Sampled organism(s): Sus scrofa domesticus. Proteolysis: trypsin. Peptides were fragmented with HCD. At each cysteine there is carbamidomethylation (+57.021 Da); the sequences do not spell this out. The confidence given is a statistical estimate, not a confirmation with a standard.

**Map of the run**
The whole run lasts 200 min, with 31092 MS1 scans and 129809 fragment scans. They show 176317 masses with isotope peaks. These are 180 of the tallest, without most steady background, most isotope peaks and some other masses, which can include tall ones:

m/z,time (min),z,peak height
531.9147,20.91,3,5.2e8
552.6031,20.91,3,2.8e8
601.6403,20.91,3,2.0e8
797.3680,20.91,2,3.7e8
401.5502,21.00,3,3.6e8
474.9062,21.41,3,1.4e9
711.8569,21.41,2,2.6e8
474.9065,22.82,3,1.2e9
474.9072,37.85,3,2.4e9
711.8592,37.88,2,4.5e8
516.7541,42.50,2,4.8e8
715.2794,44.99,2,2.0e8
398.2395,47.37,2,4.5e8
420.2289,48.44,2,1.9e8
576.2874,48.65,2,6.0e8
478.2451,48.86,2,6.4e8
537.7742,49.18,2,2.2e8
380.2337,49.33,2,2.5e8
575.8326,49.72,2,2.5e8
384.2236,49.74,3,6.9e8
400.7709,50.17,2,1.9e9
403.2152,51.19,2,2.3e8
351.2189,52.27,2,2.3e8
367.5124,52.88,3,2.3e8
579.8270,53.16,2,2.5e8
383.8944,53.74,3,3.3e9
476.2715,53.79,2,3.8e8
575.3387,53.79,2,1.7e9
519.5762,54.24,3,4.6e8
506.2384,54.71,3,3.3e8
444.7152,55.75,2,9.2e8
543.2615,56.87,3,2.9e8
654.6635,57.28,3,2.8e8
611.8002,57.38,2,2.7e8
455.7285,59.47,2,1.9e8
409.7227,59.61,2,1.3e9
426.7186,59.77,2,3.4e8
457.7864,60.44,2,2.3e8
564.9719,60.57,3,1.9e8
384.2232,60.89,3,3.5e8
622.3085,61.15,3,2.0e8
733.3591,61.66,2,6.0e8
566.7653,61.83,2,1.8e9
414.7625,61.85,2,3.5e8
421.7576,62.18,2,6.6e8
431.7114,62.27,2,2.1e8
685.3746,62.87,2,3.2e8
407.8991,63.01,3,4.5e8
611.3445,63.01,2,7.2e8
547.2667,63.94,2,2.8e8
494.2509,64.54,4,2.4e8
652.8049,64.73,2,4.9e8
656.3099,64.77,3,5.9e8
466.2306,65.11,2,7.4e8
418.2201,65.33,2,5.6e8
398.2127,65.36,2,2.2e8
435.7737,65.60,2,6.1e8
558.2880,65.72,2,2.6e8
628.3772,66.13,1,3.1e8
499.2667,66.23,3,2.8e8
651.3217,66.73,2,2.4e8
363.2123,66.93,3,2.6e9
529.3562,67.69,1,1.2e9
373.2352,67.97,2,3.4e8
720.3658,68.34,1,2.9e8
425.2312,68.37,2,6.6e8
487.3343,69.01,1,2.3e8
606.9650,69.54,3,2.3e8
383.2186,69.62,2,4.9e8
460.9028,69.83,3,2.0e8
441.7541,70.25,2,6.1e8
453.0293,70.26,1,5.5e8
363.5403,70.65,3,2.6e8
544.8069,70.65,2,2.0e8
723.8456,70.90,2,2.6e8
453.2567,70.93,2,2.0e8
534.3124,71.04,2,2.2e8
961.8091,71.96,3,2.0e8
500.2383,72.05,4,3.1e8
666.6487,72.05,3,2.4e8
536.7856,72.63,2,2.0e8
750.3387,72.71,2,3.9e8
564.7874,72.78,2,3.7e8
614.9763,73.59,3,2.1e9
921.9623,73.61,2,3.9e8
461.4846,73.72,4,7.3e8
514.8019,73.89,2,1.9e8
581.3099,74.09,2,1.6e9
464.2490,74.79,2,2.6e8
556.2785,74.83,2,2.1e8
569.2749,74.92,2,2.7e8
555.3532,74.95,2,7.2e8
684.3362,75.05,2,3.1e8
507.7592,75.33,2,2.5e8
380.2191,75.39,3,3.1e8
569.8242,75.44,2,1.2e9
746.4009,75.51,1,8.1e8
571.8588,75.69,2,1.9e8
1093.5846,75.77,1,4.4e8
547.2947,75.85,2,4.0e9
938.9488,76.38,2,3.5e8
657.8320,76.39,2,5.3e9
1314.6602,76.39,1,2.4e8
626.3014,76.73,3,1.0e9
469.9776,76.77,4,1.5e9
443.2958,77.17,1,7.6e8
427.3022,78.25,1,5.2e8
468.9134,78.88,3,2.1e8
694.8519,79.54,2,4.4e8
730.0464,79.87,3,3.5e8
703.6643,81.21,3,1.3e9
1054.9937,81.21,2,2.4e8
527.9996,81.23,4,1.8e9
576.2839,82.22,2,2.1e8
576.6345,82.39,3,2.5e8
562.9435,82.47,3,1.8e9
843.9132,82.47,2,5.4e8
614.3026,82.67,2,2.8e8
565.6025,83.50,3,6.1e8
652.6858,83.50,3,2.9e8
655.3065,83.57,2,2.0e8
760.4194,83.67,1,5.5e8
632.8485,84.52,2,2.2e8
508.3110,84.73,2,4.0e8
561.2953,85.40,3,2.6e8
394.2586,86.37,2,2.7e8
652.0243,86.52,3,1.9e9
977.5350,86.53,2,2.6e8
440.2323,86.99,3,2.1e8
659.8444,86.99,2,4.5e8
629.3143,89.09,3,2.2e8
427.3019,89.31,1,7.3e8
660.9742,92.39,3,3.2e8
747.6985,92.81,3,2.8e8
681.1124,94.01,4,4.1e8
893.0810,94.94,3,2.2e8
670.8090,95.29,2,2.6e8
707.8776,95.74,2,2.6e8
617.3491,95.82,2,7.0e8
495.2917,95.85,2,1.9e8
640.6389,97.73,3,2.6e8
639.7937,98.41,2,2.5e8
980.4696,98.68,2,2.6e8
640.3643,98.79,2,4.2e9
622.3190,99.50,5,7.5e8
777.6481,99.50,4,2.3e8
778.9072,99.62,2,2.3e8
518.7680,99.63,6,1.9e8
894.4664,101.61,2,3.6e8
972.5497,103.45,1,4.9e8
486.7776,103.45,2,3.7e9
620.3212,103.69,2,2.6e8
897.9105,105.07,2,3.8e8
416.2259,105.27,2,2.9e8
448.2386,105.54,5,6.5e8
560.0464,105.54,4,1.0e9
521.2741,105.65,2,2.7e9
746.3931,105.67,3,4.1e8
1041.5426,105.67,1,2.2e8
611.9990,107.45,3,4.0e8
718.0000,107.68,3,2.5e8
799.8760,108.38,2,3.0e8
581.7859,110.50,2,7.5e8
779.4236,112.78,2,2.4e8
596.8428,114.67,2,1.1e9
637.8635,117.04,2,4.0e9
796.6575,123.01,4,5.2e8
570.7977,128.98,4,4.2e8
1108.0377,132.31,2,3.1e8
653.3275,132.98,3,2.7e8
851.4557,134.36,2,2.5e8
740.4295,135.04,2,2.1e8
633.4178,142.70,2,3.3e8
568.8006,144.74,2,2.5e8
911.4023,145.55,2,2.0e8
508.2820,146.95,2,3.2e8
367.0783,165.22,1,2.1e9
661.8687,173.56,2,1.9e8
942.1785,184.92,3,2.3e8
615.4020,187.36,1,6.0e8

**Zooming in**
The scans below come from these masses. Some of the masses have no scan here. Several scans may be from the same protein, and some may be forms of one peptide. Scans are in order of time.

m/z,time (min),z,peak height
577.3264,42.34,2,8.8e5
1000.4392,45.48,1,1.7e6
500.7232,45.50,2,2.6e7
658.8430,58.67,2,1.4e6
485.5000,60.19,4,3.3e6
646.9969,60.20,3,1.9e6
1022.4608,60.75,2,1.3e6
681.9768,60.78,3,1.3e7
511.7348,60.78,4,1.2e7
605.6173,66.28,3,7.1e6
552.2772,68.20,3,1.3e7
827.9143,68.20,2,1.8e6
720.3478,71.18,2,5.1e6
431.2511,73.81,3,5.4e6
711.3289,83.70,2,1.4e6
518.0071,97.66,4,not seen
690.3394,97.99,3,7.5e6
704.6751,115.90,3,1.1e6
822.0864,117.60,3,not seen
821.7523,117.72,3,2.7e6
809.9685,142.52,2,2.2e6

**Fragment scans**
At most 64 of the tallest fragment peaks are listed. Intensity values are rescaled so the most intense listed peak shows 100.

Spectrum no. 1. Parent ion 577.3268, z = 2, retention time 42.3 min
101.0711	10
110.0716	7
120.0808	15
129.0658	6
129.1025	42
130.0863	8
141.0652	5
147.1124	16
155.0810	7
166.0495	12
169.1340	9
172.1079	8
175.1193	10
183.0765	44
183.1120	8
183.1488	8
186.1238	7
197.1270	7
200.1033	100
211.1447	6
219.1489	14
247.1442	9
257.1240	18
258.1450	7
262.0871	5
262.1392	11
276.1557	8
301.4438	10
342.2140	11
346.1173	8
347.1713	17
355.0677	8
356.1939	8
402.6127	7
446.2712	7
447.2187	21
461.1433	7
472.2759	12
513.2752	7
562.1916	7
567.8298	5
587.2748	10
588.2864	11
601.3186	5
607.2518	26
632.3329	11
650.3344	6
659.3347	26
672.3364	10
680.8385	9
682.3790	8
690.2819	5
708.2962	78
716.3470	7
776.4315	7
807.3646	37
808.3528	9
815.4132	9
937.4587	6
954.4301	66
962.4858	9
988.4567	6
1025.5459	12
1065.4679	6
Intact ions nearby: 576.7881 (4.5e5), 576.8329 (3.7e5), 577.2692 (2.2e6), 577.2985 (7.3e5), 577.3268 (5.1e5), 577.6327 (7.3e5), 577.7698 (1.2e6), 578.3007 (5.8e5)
Likeliest peptide: KPLVDEPVEK
Match confidence: fairly high, 90%
Other possibilities: n/a
Protein: Vinexin (A0A8D1HBZ0)
Peak labels:
y1-18 129.1025
y1-17 130.0863
y1 147.1124
y2-18 258.1450
y2 276.1557
y4 472.2759
y9^2 513.2752
y5 601.3186
b6 682.3790
y6 716.3470
y7 815.4132
y9 1025.5459
Looks chimeric with: AQFVTCGQDK [z=2] - b2 200.1033, y2 262.1392, b3 347.1713, y4 447.2187, y5 607.2518, y6 708.2962, y7 807.3646, y8 954.4301

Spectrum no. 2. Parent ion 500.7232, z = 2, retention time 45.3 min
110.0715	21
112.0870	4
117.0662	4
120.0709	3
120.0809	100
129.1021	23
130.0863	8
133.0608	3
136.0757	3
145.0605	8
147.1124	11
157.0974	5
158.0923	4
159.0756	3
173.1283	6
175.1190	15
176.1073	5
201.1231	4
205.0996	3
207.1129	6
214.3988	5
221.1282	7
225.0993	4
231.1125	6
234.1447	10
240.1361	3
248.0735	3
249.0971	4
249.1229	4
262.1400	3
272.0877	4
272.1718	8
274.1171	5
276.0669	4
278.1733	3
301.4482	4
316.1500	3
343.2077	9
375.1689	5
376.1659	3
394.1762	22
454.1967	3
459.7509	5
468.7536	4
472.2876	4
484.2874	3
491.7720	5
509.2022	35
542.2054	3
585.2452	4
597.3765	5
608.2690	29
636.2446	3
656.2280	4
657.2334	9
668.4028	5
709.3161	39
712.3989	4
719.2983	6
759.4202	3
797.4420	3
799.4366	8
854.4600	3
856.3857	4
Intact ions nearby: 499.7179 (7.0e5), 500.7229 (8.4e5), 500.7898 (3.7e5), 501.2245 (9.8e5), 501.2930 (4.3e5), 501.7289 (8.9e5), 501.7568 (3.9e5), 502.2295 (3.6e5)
Likeliest peptide: GSFTVDCSK
Match confidence: high, 99%
Other possibilities: n/a
Protein: Filamin A, alpha (FLNA, A0A0B8RSX6)
Peak labels:
a2 117.0662
Imm-F 120.0809
y1-18 129.1021
y1-17 130.0863
b2 145.0605
y1 147.1124
int TV-28 173.1283
int TV 201.1231
int FT-28 221.1282
int FT-18 231.1125
y2 234.1447
int FT 249.1229
b3-18 274.1171
int DC 276.0669
int TVD 316.1500
b4-18 375.1689
y3-18 376.1659
y3 394.1762
y4 509.2022
y5 608.2690
y6 709.3161
y7 856.3857

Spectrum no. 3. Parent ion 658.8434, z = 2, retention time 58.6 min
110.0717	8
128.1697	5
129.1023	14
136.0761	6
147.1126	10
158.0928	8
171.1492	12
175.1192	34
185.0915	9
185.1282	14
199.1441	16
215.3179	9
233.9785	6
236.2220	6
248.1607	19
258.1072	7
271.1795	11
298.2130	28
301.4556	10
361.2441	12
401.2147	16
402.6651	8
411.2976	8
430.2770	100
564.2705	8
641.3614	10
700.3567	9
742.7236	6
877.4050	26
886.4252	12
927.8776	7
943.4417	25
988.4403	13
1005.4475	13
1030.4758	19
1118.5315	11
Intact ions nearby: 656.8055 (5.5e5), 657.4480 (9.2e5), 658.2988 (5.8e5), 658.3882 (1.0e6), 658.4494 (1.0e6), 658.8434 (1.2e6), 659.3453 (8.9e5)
Likeliest peptide: VVIQSNDDIASR
Match confidence: fairly high, 90%
Other possibilities: n/a
Protein: ubiquitinyl hydrolase 1 (USP9X, A0A0B8RS61)
Peak labels:
y1-17 158.0928
a2 171.1492
y1 175.1192
b2 199.1441
b6 641.3614
y8 877.4050
y9-17 988.4403
y9 1005.4475
y10 1118.5315

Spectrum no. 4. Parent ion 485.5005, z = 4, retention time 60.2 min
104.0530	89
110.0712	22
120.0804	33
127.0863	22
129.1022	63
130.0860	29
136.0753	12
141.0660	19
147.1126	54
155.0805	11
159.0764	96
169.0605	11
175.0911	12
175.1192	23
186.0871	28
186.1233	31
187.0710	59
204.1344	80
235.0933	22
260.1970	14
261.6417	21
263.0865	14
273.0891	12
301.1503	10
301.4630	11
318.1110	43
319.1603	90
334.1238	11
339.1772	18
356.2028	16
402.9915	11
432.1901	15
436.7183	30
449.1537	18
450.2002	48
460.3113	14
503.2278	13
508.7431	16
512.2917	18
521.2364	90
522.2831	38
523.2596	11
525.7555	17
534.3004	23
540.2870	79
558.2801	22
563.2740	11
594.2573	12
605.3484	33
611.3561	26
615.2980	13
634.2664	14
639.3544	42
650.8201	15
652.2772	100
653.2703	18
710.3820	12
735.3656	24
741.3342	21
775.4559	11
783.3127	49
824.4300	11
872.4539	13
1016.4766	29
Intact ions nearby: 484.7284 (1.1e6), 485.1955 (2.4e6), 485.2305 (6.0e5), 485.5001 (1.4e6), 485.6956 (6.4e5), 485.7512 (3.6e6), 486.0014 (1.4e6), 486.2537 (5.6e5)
Likeliest peptide: QRAPSVANVGSHCDLSLK
Match confidence: high, 99%
Other possibilities: n/a
Protein: Filamin A, alpha (FLNA, A0A0B8RSX6)
Peak labels:
Imm-H 110.0712
y1-18 129.1022
y1-17 130.0860
y1 147.1126
y2 260.1970
b5-18^2 261.6417
b3-17 339.1772
b3 356.2028
y7^2 436.7183
y4 460.3113
y9^2 508.7431
a5 512.2917
b5-18 522.2831
b5-17 523.2596
b5 540.2870
y10^2 558.2801
a6 611.3561
y11^2 615.2980
b6 639.3544
y12^2 650.8201
b7 710.3820
y6 735.3656
b8 824.4300
y9 1016.4766

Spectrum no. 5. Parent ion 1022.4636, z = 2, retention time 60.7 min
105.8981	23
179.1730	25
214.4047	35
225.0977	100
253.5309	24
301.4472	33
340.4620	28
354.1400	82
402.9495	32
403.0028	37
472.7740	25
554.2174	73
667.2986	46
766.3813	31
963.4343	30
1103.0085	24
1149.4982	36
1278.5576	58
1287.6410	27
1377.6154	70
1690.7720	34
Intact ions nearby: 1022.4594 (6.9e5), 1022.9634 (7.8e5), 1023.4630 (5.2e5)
Likeliest peptide: SHEAEIVEGENHTYCIR
Match confidence: fairly high, 90%
Other possibilities: n/a
Protein: Filamin A, alpha (FLNA, A0A0B8RSX6)
Peak labels:
b2 225.0977
b3 354.1400
b5 554.2174
b6 667.2986
b7 766.3813
y7 963.4343
y9 1149.4982
y10 1278.5576
y11 1377.6154
y14 1690.7720

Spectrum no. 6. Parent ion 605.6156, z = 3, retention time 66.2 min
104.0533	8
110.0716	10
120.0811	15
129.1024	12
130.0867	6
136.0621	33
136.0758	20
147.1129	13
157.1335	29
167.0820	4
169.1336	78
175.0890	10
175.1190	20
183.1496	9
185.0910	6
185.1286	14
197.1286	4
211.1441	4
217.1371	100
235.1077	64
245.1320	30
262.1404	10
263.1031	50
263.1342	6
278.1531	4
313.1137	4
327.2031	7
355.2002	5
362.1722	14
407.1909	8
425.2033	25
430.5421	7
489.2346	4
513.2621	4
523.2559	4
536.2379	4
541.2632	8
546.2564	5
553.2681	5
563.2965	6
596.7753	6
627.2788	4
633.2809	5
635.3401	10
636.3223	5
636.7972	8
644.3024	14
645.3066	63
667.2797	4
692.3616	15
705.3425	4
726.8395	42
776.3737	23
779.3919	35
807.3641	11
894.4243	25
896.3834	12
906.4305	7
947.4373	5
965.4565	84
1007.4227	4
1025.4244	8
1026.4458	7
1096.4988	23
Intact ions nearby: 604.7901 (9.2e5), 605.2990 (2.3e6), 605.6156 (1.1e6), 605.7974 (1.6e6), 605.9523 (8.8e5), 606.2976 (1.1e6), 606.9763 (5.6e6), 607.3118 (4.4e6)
Likeliest peptide: DFVYPSSTRDPSASER picked at isotope +1
Match confidence: fairly high, 90%
Other possibilities: n/a
Protein: Vinexin (A0A8D1HBZ0)
Peak labels:
Imm-F 120.0811
Imm-Y 136.0758
y1 175.1190
a2 235.1077
b2 263.1031
b3 362.1722
y10^2 553.2681
y11^2 596.7753
y12-17^2 636.7972
int PSSTRD 644.3024
y12^2 645.3066
y13^2 726.8395
y14^2 776.3737

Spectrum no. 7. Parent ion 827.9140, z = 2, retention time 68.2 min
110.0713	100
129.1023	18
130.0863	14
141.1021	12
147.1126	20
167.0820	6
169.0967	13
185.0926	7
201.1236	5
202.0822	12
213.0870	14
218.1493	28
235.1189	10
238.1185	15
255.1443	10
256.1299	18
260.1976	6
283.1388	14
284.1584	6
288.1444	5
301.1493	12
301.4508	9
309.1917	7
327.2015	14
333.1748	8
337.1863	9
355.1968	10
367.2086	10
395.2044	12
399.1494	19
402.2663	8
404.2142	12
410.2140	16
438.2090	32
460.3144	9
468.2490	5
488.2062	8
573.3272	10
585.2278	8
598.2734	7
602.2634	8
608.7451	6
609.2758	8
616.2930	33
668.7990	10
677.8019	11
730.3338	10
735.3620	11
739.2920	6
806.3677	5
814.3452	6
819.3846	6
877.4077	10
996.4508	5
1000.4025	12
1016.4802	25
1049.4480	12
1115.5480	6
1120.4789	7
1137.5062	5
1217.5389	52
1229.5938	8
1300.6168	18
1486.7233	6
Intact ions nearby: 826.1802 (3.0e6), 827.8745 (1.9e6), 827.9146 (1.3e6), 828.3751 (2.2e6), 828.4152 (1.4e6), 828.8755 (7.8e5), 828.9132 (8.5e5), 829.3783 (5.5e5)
Compared with scan 4, this peptide measures about 284.16 Da lighter. Shared peaks include scan 4's y1, y2, y4, y6 and y9. Shifted by that mass: scan 4's b5 to 256.1299 (b3 here), b6 to 355.1968 (b4 here).
Likeliest peptide: APSVANVGSHCDLSLK
Match confidence: high, 99%
Other possibilities: n/a
Protein: Filamin A, alpha (FLNA, A0A0B8RSX6)
Peak labels:
Imm-H 110.0713
y1-18 129.1023
y1-17 130.0863
a2 141.1021
y1 147.1126
b2 169.0967
b3-18 238.1185
b3 256.1299
y2 260.1976
int PSV 284.1584
a4 327.2015
b4-18 337.1863
b4 355.1968
y4 460.3144
b12^2 598.2734
y6 735.3620
y9 1016.4802
y10 1115.5480
y11 1229.5938
y12 1300.6168
y14 1486.7233

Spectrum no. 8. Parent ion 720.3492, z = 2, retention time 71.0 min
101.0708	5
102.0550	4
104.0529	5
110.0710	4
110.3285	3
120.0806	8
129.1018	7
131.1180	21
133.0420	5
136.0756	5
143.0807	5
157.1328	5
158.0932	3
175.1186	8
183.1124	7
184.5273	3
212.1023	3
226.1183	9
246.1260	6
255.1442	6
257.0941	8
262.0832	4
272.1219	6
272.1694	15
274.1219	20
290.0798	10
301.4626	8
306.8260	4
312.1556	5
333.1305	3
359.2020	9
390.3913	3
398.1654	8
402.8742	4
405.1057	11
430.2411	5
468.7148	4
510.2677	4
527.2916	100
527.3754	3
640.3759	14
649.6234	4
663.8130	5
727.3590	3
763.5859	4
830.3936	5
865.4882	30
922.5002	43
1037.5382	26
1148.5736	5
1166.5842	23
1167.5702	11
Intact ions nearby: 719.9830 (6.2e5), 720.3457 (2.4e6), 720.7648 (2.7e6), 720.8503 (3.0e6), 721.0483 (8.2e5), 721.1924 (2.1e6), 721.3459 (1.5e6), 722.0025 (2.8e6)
Likeliest peptide: LCEDGPQLPASPR
Match confidence: high, 99%
Other possibilities: n/a
Protein: Vinexin (A0A8D1HBZ0)
Peak labels:
Imm-Q 101.0708
Imm-E 102.0550
Imm-C(cam) 133.0420
y1-17 158.0932
y1 175.1186
int PQ 226.1183
a2 246.1260
y2-17 255.1442
int CE-28 262.0832
y2 272.1694
b2 274.1219
int CE 290.0798
y3 359.2020
int DGPQ 398.1654
int CED 405.1057
y4 430.2411
y5-17 510.2677
y5 527.2916
y6 640.3759
y12^2 663.8130
y8 865.4882
y9 922.5002
y10 1037.5382
y11-18 1148.5736
y11 1166.5842

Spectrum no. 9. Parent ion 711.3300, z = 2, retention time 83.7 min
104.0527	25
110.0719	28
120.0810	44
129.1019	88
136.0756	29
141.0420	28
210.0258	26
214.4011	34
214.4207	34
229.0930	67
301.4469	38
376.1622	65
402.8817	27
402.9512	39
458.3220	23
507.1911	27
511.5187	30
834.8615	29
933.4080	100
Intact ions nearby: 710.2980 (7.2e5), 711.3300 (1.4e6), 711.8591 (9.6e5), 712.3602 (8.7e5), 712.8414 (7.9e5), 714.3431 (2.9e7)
Likeliest peptide: NNFLPNADMETR
Match confidence: low, 55%
Other possibilities: n/a
Protein: ubiquitinyl hydrolase 1 (USP9X, A0A0B8RS61), if the peptide is right
Peak labels:
Imm-M 104.0527
Imm-F 120.0810
b2 229.0930
b3 376.1622
y8 933.4080

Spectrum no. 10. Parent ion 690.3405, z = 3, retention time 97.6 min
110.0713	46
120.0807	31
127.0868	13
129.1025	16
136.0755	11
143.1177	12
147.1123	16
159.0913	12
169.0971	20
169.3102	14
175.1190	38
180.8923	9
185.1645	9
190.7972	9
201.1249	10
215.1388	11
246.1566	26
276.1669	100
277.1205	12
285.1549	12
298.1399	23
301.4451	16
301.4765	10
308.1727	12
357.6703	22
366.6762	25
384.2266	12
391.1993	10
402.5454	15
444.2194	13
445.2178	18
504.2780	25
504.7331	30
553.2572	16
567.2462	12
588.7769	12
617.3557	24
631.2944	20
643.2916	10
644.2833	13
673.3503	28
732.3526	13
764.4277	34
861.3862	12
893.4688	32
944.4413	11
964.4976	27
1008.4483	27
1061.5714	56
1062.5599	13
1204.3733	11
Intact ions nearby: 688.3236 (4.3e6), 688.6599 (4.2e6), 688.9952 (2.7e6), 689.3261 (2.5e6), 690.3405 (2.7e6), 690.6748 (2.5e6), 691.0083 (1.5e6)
Likeliest peptide: GLHEGHTFEPAEFIIDTR
Match confidence: high, 99%
Other possibilities: n/a
Protein: Filamin A, alpha (FLNA, A0A0B8RSX6)
Peak labels:
Imm-H 110.0713
Imm-F 120.0807
a2 143.1177
int PA 169.0971
y1 175.1190
y2 276.1669
int FE 277.1205
int EPA 298.1399
b3 308.1727
b7-18^2 357.6703
b7^2 366.6762
y3 391.1993
y4 504.2780
b9^2 504.7331
b10^2 553.2572
b11^2 588.7769
y5 617.3557
b6 631.2944
b12-18^2 644.2833
b7 732.3526
y6 764.4277
b8-18 861.3862
y7 893.4688
y8 964.4976
b9 1008.4483
y9 1061.5714

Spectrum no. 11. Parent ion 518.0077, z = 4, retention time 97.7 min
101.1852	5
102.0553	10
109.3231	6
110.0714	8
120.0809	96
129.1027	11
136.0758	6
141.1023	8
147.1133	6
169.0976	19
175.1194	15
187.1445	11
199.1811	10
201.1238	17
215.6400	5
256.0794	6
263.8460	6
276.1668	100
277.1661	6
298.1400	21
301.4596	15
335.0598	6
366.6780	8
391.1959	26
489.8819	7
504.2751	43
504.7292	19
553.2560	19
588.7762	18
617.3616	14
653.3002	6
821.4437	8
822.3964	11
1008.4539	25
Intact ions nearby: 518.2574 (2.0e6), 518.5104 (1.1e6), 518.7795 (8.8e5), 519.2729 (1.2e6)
Same neutral mass as scan 10, in a different charge state and at about the same time. The peaks in common include scan 10's b9^2, b10^2, b11^2, y1, y2, y3, y4 and y5.
Likeliest peptide: GLHEGHTFEPAEFIIDTR
Match confidence: high, 99%
Other possibilities: n/a
Protein: Filamin A, alpha (FLNA, A0A0B8RSX6)
Peak labels:
Imm-E 102.0553
Imm-H 110.0714
Imm-F 120.0809
int PA-28 141.1023
int PA 169.0976
y1 175.1194
y2 276.1668
int EPA 298.1400
b7^2 366.6780
y3 391.1959
y4 504.2751
b9^2 504.7292
b10^2 553.2560
b11^2 588.7762
y5 617.3616
b12^2 653.3002
b9 1008.4539

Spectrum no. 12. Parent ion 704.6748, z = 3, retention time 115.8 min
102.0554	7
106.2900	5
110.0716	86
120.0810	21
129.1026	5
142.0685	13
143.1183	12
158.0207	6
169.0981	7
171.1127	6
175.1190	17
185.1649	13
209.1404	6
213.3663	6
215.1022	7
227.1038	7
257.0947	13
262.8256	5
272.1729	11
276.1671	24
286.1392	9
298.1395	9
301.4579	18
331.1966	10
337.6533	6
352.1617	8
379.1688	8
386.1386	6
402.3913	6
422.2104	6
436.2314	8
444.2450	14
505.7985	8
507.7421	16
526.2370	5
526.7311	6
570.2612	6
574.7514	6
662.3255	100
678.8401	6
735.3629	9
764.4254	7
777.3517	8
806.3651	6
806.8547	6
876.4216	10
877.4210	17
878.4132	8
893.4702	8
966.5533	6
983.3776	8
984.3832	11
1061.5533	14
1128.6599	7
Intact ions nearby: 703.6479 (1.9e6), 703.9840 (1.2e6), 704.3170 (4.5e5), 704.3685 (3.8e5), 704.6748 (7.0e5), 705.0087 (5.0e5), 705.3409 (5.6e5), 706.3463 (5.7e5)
Likeliest peptide: unassigned

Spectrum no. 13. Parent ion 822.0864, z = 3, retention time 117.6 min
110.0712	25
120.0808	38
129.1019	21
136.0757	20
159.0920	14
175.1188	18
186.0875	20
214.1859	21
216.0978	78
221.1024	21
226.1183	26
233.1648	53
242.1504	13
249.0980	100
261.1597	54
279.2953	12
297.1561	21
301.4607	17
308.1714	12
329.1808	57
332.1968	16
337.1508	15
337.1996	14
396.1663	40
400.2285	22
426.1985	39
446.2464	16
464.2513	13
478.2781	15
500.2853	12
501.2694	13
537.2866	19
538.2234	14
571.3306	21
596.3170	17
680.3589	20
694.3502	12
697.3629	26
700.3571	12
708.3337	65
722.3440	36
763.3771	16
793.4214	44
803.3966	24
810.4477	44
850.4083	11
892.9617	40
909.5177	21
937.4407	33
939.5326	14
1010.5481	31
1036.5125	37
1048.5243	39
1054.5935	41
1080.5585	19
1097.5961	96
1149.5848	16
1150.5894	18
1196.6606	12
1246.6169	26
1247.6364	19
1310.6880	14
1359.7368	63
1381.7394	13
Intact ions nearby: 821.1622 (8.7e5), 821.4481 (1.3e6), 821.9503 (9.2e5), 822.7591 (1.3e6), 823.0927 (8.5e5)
Likeliest peptide: TNLYWPGAAEPLLVSSPEHPQR picked at isotope +2
Match confidence: high, 99%
Other possibilities: n/a
Protein: N-sulfoglucosamine sulfohydrolase (SGSH, A0A8D1R9G2)
Peak labels:
Imm-H 110.0712
Imm-Y 136.0757
Imm-W 159.0920
y1 175.1188
b2 216.0978
int PGA 226.1183
int PGAA 297.1561
b3 329.1808
y3 400.2285
int PGAAE 426.1985
y4 537.2866
y6 763.3771
y7 850.4083
y17^2 892.9617
y8 937.4407
y9 1036.5125
b20^2 1080.5585
y10 1149.5848
y10 iso1 1150.5894
y12 1359.7368

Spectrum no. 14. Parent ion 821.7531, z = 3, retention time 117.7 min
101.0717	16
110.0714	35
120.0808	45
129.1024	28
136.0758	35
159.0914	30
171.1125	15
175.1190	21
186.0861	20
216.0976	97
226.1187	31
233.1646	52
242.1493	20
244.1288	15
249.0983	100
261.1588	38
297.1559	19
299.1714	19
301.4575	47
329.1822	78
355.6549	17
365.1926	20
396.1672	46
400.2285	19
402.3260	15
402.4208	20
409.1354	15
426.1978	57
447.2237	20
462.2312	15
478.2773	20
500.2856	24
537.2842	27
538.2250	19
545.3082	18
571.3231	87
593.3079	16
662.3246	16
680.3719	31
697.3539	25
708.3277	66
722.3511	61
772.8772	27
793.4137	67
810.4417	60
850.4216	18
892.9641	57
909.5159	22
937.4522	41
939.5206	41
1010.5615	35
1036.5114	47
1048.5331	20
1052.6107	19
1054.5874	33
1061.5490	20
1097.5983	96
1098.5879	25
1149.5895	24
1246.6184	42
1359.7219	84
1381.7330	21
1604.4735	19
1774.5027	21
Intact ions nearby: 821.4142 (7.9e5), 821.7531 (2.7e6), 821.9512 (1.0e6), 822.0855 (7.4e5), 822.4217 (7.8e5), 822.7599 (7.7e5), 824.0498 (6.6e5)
Likeliest peptide: TNLYWPGAAEPLLVSSPEHPQR picked at isotope +1
Match confidence: high, 99%
Other possibilities: n/a
Protein: N-sulfoglucosamine sulfohydrolase (SGSH, A0A8D1R9G2)
Peak labels:
Imm-Q 101.0717
Imm-H 110.0714
Imm-Y 136.0758
Imm-W 159.0914
y1 175.1190
b2 216.0976
int PGA 226.1187
int PGAA 297.1559
b3 329.1822
y3 400.2285
int PGAAE 426.1978
y4 537.2842
y12^2 680.3719
y7 850.4216
y17^2 892.9641
y8 937.4522
y9 1036.5114
y10 1149.5895
y12 1359.7219

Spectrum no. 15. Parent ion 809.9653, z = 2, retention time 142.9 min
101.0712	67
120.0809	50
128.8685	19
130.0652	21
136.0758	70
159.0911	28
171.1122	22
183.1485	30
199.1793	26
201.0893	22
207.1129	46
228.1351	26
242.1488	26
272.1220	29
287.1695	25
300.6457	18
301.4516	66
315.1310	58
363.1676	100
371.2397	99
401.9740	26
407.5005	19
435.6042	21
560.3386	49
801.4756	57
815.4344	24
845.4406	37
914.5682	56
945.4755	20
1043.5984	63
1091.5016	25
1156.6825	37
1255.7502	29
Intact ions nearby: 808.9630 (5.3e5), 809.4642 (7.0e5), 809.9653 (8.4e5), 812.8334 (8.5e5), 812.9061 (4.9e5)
Likeliest peptide: YAQVLELLQTQLAK picked at isotope +1
Match confidence: fairly high, 90%
Other possibilities: n/a
Protein: N-sulfoglucosamine sulfohydrolase (SGSH, A0A8D1R9G2)
Peak labels:
Imm-Q 101.0712
Imm-Y 136.0758
a2 207.1129
b3 363.1676
y5 560.3386
y7 801.4756
y8 914.5682
y9 1043.5984
y10 1156.6825
y11 1255.7502

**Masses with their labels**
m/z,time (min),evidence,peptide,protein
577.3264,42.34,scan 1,KPLVDEPVEK,Vinexin (A0A8D1HBZ0)
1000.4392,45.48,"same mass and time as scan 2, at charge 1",GSFTVDCSK,FLNA
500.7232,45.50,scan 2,GSFTVDCSK,FLNA
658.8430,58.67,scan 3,VVIQSNDDIASR,USP9X
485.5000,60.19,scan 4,QRAPSVANVGSHCDLSLK,FLNA
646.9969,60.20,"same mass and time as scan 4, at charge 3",QRAPSVANVGSHCDLSLK,FLNA
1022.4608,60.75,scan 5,SHEAEIVEGENHTYCIR,FLNA
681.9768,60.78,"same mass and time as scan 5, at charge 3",SHEAEIVEGENHTYCIR,FLNA
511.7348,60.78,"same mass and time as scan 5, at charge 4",SHEAEIVEGENHTYCIR,FLNA
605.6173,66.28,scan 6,DFVYPSSTRDPSASER picked at isotope +1,Vinexin (A0A8D1HBZ0)
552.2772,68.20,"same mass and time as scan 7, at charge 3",APSVANVGSHCDLSLK,FLNA
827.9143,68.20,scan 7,APSVANVGSHCDLSLK,FLNA
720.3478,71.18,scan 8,LCEDGPQLPASPR,Vinexin (A0A8D1HBZ0)
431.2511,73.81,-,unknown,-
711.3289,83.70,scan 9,NNFLPNADMETR (uncertain),"USP9X, if the peptide is right"
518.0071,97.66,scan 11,GLHEGHTFEPAEFIIDTR,FLNA
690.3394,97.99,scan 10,GLHEGHTFEPAEFIIDTR,FLNA
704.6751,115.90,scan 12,unknown,-
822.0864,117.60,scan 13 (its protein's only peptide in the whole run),TNLYWPGAAEPLLVSSPEHPQR picked at isotope +2,SGSH (rests on one peptide)
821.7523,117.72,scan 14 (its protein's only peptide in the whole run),TNLYWPGAAEPLLVSSPEHPQR picked at isotope +1,SGSH (rests on one peptide)
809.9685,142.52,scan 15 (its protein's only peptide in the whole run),YAQVLELLQTQLAK picked at isotope +1,SGSH (rests on one peptide)

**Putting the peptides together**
- Scans 1, 6 and 8: 3 peptides of Vinexin (A0A8D1HBZ0). These scans cover residues 266-275, 359-374 and 524-536 of its 685 residues.
- Scans 2, 4, 5, 7, 10 and 11: 5 peptides of Filamin A, alpha (FLNA, A0A0B8RSX6). These scans cover residues 2048-2065, 2140-2157, 2177-2193 and 2568-2576 of its 2639 residues.
- Scans 13, 14 and 15: 2 peptides of N-sulfoglucosamine sulfohydrolase (SGSH, A0A8D1R9G2). These scans cover residues 286-307 and 460-473 of its 505 residues.